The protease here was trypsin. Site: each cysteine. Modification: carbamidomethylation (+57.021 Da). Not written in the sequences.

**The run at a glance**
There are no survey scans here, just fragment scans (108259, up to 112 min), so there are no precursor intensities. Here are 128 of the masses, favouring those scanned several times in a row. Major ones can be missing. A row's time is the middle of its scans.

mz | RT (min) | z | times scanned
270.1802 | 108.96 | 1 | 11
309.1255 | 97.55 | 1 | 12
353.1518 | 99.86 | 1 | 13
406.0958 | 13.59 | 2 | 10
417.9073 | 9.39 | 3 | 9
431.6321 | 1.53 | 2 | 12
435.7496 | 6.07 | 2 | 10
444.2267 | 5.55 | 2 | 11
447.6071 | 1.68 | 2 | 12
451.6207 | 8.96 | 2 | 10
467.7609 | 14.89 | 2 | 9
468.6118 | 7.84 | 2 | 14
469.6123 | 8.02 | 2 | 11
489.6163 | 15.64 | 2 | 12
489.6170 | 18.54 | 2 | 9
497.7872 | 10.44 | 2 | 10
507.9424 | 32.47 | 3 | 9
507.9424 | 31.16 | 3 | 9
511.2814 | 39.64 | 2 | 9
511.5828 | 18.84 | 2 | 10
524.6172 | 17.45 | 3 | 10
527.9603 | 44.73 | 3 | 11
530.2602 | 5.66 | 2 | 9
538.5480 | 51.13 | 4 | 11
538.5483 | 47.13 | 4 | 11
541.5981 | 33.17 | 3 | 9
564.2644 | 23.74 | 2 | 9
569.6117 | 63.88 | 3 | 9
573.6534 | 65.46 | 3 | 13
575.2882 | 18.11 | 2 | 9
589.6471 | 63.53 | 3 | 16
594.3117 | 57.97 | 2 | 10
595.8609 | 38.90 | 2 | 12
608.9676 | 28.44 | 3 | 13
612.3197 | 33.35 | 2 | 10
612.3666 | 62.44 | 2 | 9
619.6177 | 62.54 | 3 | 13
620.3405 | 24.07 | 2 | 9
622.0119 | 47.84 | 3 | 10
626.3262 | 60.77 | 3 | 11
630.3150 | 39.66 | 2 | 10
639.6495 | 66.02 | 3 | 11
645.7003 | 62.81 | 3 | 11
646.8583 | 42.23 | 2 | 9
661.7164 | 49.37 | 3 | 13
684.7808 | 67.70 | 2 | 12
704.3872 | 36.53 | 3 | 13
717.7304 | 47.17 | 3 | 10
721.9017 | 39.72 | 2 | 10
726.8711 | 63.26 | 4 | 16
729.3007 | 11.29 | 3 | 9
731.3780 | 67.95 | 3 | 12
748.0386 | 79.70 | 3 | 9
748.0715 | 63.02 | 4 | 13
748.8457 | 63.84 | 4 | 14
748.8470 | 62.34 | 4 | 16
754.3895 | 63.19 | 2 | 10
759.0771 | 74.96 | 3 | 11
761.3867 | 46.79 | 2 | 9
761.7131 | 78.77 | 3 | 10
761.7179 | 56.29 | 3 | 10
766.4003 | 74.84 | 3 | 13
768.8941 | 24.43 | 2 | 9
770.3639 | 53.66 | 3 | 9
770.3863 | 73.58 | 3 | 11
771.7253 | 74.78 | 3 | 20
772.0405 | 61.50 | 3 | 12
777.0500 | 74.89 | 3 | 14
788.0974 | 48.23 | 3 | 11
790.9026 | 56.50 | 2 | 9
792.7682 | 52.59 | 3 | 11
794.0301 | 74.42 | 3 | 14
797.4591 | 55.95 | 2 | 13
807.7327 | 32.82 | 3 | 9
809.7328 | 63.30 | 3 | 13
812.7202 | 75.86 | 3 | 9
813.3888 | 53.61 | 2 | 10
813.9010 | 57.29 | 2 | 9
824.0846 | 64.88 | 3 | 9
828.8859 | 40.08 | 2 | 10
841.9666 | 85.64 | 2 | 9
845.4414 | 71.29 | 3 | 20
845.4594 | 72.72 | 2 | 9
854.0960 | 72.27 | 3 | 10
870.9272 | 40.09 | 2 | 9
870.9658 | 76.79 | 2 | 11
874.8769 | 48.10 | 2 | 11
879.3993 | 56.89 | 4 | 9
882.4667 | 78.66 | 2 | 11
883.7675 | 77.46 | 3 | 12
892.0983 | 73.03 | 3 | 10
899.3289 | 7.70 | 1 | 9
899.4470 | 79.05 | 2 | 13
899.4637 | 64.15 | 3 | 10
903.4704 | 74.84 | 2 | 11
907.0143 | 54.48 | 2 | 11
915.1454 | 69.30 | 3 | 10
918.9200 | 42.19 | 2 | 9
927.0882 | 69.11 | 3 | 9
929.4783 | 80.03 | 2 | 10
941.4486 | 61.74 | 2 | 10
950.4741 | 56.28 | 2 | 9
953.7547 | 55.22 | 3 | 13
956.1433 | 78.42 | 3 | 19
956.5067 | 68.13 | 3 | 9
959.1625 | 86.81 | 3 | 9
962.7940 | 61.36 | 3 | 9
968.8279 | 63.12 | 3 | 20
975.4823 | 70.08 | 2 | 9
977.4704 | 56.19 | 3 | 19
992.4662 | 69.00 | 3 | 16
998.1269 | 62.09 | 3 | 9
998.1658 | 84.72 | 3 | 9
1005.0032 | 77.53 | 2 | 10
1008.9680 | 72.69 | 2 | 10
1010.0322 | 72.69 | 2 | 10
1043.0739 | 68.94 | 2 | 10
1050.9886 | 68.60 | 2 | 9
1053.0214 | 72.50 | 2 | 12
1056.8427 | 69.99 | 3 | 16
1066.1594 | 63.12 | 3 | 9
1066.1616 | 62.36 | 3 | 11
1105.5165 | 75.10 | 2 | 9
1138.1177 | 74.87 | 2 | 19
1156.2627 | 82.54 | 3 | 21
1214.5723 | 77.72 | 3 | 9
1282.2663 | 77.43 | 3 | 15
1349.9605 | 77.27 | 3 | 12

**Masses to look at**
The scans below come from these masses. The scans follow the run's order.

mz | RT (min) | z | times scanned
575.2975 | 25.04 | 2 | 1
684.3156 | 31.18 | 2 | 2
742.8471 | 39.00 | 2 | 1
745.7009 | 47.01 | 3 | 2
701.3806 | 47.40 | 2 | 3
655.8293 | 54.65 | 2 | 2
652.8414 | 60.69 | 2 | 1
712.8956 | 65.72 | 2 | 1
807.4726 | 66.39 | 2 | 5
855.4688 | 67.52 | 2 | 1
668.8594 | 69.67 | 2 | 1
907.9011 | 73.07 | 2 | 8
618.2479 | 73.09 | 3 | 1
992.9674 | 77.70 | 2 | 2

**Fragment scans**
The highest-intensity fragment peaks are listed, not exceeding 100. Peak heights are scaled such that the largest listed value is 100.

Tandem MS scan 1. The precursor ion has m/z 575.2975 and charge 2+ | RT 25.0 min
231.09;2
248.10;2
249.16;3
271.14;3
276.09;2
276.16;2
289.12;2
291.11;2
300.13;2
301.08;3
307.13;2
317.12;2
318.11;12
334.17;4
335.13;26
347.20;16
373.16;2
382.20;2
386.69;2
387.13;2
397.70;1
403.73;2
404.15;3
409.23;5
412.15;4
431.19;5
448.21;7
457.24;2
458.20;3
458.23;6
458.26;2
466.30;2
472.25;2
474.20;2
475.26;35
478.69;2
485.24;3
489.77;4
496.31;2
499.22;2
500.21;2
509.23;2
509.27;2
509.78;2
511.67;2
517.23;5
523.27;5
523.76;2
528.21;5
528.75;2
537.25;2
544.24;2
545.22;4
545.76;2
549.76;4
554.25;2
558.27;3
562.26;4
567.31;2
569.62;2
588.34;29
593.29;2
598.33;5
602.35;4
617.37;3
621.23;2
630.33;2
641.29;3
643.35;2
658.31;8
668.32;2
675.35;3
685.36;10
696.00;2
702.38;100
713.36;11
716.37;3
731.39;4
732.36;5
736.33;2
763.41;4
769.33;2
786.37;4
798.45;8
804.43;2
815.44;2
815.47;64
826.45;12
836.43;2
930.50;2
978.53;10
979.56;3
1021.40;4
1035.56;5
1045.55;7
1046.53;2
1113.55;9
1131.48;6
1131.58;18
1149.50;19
Ions assigned: 702.38 y6; 815.47 y7; 475.26 y4; 588.34 y5; 335.13 b3; 347.20 y3; 318.11 b3-NH3; 978.53 y8; 685.36 y6-NH3; 658.31 b6-NH3; 798.45 y7-NH3; 448.21 b4; 458.23 y4-NH3; 431.19 b4-NH3; 1035.56 y9; 489.77 y8++; 545.22 b5-NH3; 562.26 b5; 334.17 GYL internal; 786.37 b7-NH3; 675.35 b6; 317.12 b3-H2O; 544.24 b5-H2O; 457.24 y4-H2O; 509.78 y9-NH3++; 276.16 y2; 509.27 y9-H2O++
Best candidate: NGYLNIQATR [secure]

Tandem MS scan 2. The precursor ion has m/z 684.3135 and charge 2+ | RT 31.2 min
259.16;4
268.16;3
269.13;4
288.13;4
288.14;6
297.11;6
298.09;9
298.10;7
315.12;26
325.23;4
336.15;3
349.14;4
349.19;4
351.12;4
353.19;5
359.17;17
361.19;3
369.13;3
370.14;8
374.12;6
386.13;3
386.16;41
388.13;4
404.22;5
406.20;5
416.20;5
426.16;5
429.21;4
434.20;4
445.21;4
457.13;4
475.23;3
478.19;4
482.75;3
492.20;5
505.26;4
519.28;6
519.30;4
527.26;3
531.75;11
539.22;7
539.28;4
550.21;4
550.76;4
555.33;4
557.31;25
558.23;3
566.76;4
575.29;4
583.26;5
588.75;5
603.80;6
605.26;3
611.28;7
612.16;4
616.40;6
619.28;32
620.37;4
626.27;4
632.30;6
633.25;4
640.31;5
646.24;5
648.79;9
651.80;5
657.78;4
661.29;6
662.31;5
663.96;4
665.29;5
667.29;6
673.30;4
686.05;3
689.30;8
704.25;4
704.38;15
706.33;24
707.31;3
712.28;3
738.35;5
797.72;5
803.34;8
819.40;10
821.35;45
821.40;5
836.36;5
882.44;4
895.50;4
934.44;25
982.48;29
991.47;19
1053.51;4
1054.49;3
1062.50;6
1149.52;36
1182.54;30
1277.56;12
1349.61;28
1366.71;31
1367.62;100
Ions assigned: 821.35 y7; 1149.52 y11; 619.28 y5; 934.44 y8; 706.33 y6; 991.47 y9; 359.17 b4-H2O; 531.75 y10++; 689.30 y6-NH3; 803.34 y7-H2O; 288.14 b3-H2O; 1062.50 y10; 662.31 b7; 434.20 b5; 566.76 y11-NH3++; 475.23 y3
Best candidate: FASAGLDSGSNWR [secure]

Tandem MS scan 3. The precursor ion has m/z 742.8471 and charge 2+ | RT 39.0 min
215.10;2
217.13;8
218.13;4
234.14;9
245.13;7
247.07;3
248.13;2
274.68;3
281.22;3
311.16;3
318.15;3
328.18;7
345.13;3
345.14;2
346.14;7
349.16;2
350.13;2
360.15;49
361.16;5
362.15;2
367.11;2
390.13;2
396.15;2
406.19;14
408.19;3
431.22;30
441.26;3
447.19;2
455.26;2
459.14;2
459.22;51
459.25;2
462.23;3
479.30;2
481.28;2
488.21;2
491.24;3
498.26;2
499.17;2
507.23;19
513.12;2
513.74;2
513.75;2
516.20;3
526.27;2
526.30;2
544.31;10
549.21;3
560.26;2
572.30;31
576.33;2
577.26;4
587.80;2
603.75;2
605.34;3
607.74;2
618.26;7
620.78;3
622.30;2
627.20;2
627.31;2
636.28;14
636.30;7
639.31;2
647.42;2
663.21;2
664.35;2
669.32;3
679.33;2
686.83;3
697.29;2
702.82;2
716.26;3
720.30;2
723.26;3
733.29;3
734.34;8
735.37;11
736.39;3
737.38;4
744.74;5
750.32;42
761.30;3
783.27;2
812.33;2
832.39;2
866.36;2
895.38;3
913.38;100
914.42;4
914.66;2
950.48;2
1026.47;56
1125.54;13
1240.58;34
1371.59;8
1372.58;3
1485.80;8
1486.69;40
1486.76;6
Ions assigned: 913.38 y8; 1026.47 y9; 459.22 b4; 360.15 b3; 750.32 y7; 1240.58 y11; 572.30 b5; 507.23 y5; 406.19 y4; 636.28 y6; 1125.54 y10; 735.37 b6; 544.31 a5; 234.14 y2; 1371.59 y12; 734.34 parent-NH3++; 217.13 a2; 618.26 y6-H2O; 346.14 MDV internal; 245.13 b2; 328.18 DVL internal; 620.78 y11++; 895.38 y8-H2O; 733.29 y7-NH3; 215.10 DV internal; 345.14 NET internal; 513.74 y9++; 832.39 b7-NH3
Best candidate: IMDVLYNETGDSK [secure]

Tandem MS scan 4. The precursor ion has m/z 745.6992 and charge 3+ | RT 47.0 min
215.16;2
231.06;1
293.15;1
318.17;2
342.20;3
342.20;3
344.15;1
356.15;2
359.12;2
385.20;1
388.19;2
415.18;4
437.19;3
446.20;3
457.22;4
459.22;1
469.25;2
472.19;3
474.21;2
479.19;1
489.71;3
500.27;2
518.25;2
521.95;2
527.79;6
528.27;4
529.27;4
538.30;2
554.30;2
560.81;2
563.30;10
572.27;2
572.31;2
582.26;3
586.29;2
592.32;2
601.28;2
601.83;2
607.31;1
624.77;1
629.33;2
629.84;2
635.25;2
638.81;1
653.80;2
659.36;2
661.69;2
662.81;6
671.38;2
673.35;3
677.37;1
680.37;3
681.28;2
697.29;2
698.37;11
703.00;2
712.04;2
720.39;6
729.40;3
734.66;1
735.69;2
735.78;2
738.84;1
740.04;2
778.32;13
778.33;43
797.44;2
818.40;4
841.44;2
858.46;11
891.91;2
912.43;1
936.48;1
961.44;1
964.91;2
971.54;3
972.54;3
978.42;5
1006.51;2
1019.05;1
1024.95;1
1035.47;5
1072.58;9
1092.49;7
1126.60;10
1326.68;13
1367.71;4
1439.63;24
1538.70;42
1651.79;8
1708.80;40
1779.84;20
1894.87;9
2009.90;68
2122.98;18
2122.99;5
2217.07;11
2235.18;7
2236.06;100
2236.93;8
Ions assigned: 778.33 y6; 1326.68 b14-H2O; 858.46 b8; 563.30 b11-H2O++; 1126.60 b11-NH3; 1072.58 b10; 1092.49 y10; 527.79 b10-H2O++; 720.39 b15-H2O++; 1035.47 y9; 446.20 y7++; 729.40 b15++; 971.54 b9; 972.54 b9 isotope; 582.26 y11++; 740.04 parent-NH3+++; 629.33 b13++; 572.31 b11++; 681.28 y5; 841.44 b8-NH3; 592.32 b12-NH3++; 385.20 SLPS internal; 961.44 y8-NH3
Best candidate: TIDKDATIITAGGSLPSCMQR [probable]

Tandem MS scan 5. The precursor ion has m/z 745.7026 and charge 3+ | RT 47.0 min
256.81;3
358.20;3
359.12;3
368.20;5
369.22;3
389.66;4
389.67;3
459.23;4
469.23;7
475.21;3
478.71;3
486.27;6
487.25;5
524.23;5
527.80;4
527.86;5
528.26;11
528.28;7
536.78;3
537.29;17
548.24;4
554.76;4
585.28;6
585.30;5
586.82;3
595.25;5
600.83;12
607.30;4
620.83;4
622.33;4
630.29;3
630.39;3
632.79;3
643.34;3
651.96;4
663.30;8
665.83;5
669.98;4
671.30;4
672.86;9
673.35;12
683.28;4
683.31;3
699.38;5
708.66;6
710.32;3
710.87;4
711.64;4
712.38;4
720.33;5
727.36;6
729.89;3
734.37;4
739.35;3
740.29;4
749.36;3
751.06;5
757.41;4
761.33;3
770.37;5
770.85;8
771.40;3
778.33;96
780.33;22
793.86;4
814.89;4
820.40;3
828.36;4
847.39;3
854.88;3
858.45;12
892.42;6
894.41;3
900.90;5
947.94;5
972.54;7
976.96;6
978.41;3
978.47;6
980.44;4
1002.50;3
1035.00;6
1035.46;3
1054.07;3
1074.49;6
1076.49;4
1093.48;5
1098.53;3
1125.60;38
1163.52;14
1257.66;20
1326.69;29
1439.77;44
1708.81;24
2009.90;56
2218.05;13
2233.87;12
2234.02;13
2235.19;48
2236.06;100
The same precursor as scan 4 and at about the same time. Shared peaks include that scan's b8, y6 and y9.
Ions assigned: 778.33 y6; 1439.77 b15-H2O; 1125.60 b11-H2O; 1326.69 b14-H2O; 1257.66 b13; 1163.52 y11; 600.83 b12++; 858.45 b8; 672.86 b14++; 528.28 b10-NH3++; 978.47 y8; 1074.49 y10-H2O; 486.27 b9++; 727.36 b7-H2O; 620.83 b13-NH3++; 527.80 b10-H2O++; 632.79 y12++; 389.67 y6++; 1002.50 y19-NH3++; 1035.46 y9
Best candidate: TIDKDATIITAGGSLPSCMQR [probable]

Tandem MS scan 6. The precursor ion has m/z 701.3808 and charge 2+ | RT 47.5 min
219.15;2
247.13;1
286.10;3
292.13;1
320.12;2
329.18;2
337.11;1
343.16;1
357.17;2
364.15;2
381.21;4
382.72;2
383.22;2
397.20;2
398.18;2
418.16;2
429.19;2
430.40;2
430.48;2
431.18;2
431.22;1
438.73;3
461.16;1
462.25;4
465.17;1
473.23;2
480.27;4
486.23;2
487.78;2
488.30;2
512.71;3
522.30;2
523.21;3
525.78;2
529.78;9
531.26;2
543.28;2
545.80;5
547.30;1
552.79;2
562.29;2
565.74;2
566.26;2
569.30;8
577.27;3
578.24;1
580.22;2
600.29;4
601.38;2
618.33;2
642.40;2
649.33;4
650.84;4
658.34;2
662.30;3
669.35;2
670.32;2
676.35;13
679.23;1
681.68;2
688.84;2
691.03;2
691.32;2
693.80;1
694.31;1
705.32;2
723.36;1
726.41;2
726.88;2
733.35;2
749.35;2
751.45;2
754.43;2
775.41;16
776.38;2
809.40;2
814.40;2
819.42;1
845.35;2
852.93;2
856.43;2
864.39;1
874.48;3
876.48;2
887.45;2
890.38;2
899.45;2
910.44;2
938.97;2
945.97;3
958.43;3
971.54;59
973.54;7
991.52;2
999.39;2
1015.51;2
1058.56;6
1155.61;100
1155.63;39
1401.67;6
Ions assigned: 971.54 y9; 1155.63 y11; 775.41 y7; 676.35 y6; 529.78 y10++; 569.30 y11-H2O++; 1058.56 y10; 462.25 y4; 381.21 VPSP internal; 874.48 y8; 577.27 y5; 658.34 y6-H2O; 726.41 b7; 219.15 a2; 429.19 VVDD internal; 431.22 b4
Best candidate: FVPSPVVVDDTVK [secure]

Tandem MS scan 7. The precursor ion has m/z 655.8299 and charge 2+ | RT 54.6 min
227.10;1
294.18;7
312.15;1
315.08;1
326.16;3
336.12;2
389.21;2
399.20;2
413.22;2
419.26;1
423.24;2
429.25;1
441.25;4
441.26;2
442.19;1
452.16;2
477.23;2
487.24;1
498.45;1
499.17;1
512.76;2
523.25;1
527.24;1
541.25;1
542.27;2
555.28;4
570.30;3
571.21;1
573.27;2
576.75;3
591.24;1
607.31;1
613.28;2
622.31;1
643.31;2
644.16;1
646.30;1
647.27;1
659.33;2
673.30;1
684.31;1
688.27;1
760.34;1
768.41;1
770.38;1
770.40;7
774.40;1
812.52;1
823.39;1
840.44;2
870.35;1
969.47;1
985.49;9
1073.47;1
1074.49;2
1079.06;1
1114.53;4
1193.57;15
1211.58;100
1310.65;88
Ions assigned: 1211.58 y10; 1310.65 parent; 1193.57 y10-H2O; 985.49 y8; 770.40 y6; 294.18 y2; 1114.53 y9; 441.25 y3; 477.23 LSEF internal; 541.25 b5; 442.19 PESQ internal
Best candidate: VPESQLSEFFK [secure]

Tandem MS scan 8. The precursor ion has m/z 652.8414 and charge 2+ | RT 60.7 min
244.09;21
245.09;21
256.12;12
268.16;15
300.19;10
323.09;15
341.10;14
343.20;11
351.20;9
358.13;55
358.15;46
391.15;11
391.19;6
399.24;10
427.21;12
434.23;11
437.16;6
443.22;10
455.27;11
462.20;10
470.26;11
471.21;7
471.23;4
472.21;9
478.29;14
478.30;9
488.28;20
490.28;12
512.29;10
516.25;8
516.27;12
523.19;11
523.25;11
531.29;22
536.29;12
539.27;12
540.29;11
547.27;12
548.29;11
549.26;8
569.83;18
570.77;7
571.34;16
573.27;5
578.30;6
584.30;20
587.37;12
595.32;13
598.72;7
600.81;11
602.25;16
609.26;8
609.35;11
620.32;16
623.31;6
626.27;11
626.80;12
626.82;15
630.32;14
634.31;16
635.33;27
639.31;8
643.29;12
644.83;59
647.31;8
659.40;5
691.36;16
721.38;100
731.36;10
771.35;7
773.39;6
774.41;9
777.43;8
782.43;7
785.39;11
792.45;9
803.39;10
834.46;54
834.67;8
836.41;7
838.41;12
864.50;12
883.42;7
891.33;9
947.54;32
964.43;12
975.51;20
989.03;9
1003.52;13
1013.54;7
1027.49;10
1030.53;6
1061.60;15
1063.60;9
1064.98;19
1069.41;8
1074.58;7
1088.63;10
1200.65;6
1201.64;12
Ions assigned: 721.38 y6; 358.13 b3; 834.46 y7; 947.54 y8; 531.29 y9++; 244.09 b2; 584.30 b5; 1061.60 y9; 595.32 y10++; 443.22 a4; 462.20 NEFA internal; 1027.49 b9-H2O; 478.30 y4; 471.23 b4
Best candidate: DQNLINEFAIK [secure]

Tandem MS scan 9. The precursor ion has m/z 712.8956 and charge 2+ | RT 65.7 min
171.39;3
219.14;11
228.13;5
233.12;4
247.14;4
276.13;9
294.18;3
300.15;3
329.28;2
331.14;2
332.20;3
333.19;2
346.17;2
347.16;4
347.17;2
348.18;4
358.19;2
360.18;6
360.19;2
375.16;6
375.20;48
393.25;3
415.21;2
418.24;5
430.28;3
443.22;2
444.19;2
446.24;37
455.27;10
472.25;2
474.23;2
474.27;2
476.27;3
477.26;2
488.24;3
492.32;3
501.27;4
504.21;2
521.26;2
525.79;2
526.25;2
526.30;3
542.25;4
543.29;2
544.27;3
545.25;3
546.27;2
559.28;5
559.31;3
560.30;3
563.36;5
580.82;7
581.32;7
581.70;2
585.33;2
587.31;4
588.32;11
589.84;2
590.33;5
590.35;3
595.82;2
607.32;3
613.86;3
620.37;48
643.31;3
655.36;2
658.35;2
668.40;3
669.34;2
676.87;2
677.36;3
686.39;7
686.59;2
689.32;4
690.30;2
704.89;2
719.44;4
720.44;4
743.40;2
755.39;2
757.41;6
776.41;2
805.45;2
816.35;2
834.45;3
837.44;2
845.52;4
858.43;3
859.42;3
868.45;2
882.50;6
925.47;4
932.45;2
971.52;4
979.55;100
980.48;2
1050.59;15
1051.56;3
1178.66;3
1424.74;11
Ions assigned: 979.55 y9; 375.20 b3; 620.37 y6; 446.24 b4; 1050.59 y10; 276.13 FQ internal; 581.32 y11-NH3++; 882.50 y8; 418.24 a4; 563.36 y5; 719.44 y7; 689.32 b6-NH3; 247.14 b2; 587.31 PYVGAV internal; 294.18 y2; 492.32 y4; 1178.66 y11; 393.25 y3; 488.24 PYVGA internal; 543.29 b5; 525.79 y10++; 589.84 y11++; 526.25 b5-NH3
Best candidate: VFQAPYVGAVVFK [secure]

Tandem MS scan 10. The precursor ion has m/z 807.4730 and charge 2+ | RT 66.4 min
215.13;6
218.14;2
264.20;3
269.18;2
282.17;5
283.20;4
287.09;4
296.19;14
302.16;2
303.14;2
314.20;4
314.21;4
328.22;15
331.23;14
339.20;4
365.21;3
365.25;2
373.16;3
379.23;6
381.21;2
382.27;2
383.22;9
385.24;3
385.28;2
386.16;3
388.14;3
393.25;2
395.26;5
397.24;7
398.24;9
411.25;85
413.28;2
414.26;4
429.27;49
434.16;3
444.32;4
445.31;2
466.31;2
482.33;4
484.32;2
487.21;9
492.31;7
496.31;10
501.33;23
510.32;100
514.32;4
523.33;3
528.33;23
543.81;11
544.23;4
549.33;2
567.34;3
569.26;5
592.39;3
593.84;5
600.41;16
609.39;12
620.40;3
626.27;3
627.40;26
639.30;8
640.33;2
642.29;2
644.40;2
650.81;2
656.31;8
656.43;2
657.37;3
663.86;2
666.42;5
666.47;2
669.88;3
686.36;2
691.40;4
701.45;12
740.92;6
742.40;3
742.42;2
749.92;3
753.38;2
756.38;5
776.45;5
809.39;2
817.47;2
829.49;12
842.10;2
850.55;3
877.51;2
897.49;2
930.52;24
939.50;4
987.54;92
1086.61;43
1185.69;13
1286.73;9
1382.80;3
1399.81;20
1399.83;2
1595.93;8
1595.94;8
Ions assigned: 510.32 b5-H2O; 987.54 y10; 411.25 b4-H2O; 429.27 b4; 1086.61 y11; 627.40 b6; 930.52 y9; 501.33 y5; 528.33 b5; 1399.81 y14; 600.41 y6; 331.23 y3; 1185.69 y12; 701.45 y7; 609.39 b6-H2O; 543.81 y11++; 1286.73 y13; 666.42 b7-H2O; 444.32 y4; 314.21 y3-NH3; 691.40 y14-H2O++; 1382.80 y14-NH3; 388.14 GNDT internal; 484.32 y5-NH3
Best candidate: TIITVVGNDTVGIIAK [secure]

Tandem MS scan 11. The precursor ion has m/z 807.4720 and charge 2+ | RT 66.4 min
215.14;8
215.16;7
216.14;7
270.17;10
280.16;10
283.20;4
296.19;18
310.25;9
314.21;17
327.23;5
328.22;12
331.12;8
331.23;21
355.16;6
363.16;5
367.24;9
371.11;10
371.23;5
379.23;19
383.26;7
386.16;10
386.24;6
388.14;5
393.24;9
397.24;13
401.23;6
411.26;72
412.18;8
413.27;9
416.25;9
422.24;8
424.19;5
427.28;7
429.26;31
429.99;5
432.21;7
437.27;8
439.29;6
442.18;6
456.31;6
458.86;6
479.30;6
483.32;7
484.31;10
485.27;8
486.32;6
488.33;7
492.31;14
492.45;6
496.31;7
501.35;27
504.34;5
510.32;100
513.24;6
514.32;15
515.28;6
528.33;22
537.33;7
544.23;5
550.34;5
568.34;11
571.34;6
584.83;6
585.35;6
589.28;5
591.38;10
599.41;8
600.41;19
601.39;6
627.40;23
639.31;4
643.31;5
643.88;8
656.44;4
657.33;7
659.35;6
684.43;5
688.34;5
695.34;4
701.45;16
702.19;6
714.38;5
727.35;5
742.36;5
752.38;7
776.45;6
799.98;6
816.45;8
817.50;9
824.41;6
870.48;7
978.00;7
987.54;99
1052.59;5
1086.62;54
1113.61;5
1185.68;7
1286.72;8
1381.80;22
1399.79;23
The same precursor as scan 10 and at about the same time. Shared peaks include scan 10's y5, y6, y7, y10, y11, y12, y13 and y14.
Ions assigned: 510.32 b5-H2O; 987.54 y10; 411.26 b4-H2O; 1086.62 y11; 429.26 b4; 501.35 y5; 1399.79 y14; 627.40 b6; 1381.80 y14-H2O; 528.33 b5; 331.23 y3; 600.41 y6; 314.21 y3-NH3; 701.45 y7; 484.31 y5-NH3; 643.88 y13++; 485.27 y10-H2O++; 599.41 a6; 215.14 b2; 1286.72 y13; 1185.68 y12; 427.28 y4-NH3; 584.83 y12-NH3++; 371.23 TVGI internal; 684.43 b7; 1113.61 b11
Best candidate: TIITVVGNDTVGIIAK [secure]

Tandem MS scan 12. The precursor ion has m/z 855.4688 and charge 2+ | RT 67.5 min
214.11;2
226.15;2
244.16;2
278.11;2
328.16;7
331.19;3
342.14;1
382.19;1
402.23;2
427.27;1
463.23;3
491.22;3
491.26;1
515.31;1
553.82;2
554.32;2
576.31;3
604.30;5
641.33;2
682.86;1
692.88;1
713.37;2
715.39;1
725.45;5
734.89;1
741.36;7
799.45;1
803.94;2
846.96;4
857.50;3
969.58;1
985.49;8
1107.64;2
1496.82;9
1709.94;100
Ions assigned: 1709.94 parent; 1496.82 y13; 985.49 b8; 741.36 b6; 328.16 b3; 725.45 y7; 604.30 b5; 846.96 parent-NH3++; 463.23 a4; 576.31 a5; 331.19 y3; 491.22 b4; 402.23 y4; 226.15 y2-H2O; 554.32 y10++ isotope; 713.37 a6; 553.82 y10++; 969.58 y9; 382.19 HLM internal; 515.31 y5
Best candidate: NVNYLHLMPLLASPK [secure]

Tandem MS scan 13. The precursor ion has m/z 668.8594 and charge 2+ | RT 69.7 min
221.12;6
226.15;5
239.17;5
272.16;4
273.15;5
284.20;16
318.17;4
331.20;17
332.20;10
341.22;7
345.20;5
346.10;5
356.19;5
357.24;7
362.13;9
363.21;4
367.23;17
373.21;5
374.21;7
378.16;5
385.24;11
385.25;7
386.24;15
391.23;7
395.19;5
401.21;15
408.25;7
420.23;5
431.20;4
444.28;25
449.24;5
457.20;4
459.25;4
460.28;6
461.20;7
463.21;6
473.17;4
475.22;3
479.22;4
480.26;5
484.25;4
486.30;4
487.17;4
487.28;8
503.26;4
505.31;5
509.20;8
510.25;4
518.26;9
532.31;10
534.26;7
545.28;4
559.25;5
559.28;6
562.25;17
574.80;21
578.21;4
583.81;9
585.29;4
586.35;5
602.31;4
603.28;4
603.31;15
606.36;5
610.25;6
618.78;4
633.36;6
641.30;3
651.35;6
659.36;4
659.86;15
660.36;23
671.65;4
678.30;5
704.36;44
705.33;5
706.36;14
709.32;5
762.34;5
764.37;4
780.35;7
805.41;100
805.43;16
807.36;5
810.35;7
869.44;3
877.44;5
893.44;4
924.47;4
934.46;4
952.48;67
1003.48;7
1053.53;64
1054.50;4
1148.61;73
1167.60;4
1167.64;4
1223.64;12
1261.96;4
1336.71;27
Ions assigned: 805.41 y7; 1148.61 y10-H2O; 952.48 y8; 1053.53 y9; 704.36 y6; 1336.71 parent; 444.28 y4; 660.36 parent-H2O++ isotope; 574.80 y10-H2O++; 367.23 b4-H2O; 331.20 y3; 284.20 b3; 603.31 y11-H2O++; 659.86 parent-H2O++; 1223.64 y11; 385.24 b4; 532.31 b5; 518.26 y9-H2O++; 583.81 y10++; 509.20 FTEM internal; 357.24 a4; 633.36 b6; 934.46 y8-H2O; 893.44 b8; 272.16 GLT internal; 475.22 TEML internal
Best candidate: LGLTFTEMLSPK [secure]

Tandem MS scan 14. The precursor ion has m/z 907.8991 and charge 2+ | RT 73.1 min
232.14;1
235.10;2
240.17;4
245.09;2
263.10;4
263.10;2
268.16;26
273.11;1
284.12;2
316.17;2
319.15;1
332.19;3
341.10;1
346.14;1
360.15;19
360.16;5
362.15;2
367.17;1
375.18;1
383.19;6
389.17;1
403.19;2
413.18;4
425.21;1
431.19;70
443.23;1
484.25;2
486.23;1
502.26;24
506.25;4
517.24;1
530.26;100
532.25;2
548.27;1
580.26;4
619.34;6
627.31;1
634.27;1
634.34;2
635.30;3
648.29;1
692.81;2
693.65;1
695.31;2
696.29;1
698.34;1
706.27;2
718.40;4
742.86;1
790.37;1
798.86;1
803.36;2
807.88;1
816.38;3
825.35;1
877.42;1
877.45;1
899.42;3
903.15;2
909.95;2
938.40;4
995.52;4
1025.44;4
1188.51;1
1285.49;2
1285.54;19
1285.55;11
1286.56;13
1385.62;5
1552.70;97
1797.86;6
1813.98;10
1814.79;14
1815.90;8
Ions assigned: 530.26 b5; 1552.70 y14; 431.19 b4; 502.26 a5; 360.15 b3; 1814.79 parent; 1286.56 y11 isotope; 1285.55 y11; 580.26 y5; 413.18 b4-H2O; 1025.44 y9; 938.40 y8; 263.10 b2; 316.17 FPA internal; 692.81 y12++; 245.09 b2-H2O; 706.27 PYSGWD internal; 695.31 y6; 1188.51 y10; 627.31 b6; 790.37 b7; 634.27 y11-H2O++; 877.42 b8
Best candidate: DFPAVPYSGWDFNDGK [secure]
Likely also present: AIFTDSWNYVLNSASK, charge 2, m/z 908.44; its peaks: 332.19 b3; 506.25 y5; 548.27 b5; 619.34 y6; 635.30 b6; 718.40 y7; 995.52 y9

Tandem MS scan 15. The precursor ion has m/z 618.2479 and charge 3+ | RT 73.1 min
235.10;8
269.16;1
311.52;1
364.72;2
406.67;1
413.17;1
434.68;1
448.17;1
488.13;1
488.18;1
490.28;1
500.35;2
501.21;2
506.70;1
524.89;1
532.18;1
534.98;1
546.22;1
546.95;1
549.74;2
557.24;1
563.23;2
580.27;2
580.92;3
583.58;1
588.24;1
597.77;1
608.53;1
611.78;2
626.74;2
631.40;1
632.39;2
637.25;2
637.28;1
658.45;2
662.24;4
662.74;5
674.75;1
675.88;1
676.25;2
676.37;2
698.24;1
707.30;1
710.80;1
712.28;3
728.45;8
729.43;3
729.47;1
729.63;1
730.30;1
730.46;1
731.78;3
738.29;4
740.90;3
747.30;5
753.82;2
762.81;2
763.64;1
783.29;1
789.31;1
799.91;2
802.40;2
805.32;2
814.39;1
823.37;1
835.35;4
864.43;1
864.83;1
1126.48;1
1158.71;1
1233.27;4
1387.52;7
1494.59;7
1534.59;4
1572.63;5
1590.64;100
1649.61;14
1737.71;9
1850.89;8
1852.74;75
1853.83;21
Ions assigned: none made
Best candidate: no reliable match

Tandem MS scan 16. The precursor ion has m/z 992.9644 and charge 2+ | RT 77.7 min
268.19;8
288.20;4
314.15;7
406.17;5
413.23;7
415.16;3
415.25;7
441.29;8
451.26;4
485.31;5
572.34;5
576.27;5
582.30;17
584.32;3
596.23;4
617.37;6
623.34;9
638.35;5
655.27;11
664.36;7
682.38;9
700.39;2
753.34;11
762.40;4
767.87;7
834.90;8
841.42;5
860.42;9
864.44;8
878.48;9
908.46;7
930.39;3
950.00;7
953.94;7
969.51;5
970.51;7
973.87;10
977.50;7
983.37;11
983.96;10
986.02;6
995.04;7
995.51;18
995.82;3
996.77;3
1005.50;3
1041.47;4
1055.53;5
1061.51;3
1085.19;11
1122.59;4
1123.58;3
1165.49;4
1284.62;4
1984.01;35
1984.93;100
Ions assigned: none made
Best candidate: unassigned

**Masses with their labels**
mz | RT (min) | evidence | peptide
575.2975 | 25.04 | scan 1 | NGYLNIQATR
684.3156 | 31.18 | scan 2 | FASAGLDSGSNWR
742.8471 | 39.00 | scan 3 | IMDVLYNETGDSK
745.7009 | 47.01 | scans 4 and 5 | TIDKDATIITAGGSLPSCMQR
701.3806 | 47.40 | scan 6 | FVPSPVVVDDTVK
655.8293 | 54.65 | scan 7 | VPESQLSEFFK
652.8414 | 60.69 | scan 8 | DQNLINEFAIK
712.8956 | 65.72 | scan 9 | VFQAPYVGAVVFK
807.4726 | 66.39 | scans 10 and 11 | TIITVVGNDTVGIIAK
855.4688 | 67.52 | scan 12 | NVNYLHLMPLLASPK
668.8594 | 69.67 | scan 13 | LGLTFTEMLSPK
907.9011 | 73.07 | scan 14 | DFPAVPYSGWDFNDGK
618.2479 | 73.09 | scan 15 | unknown
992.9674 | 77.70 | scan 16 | unknown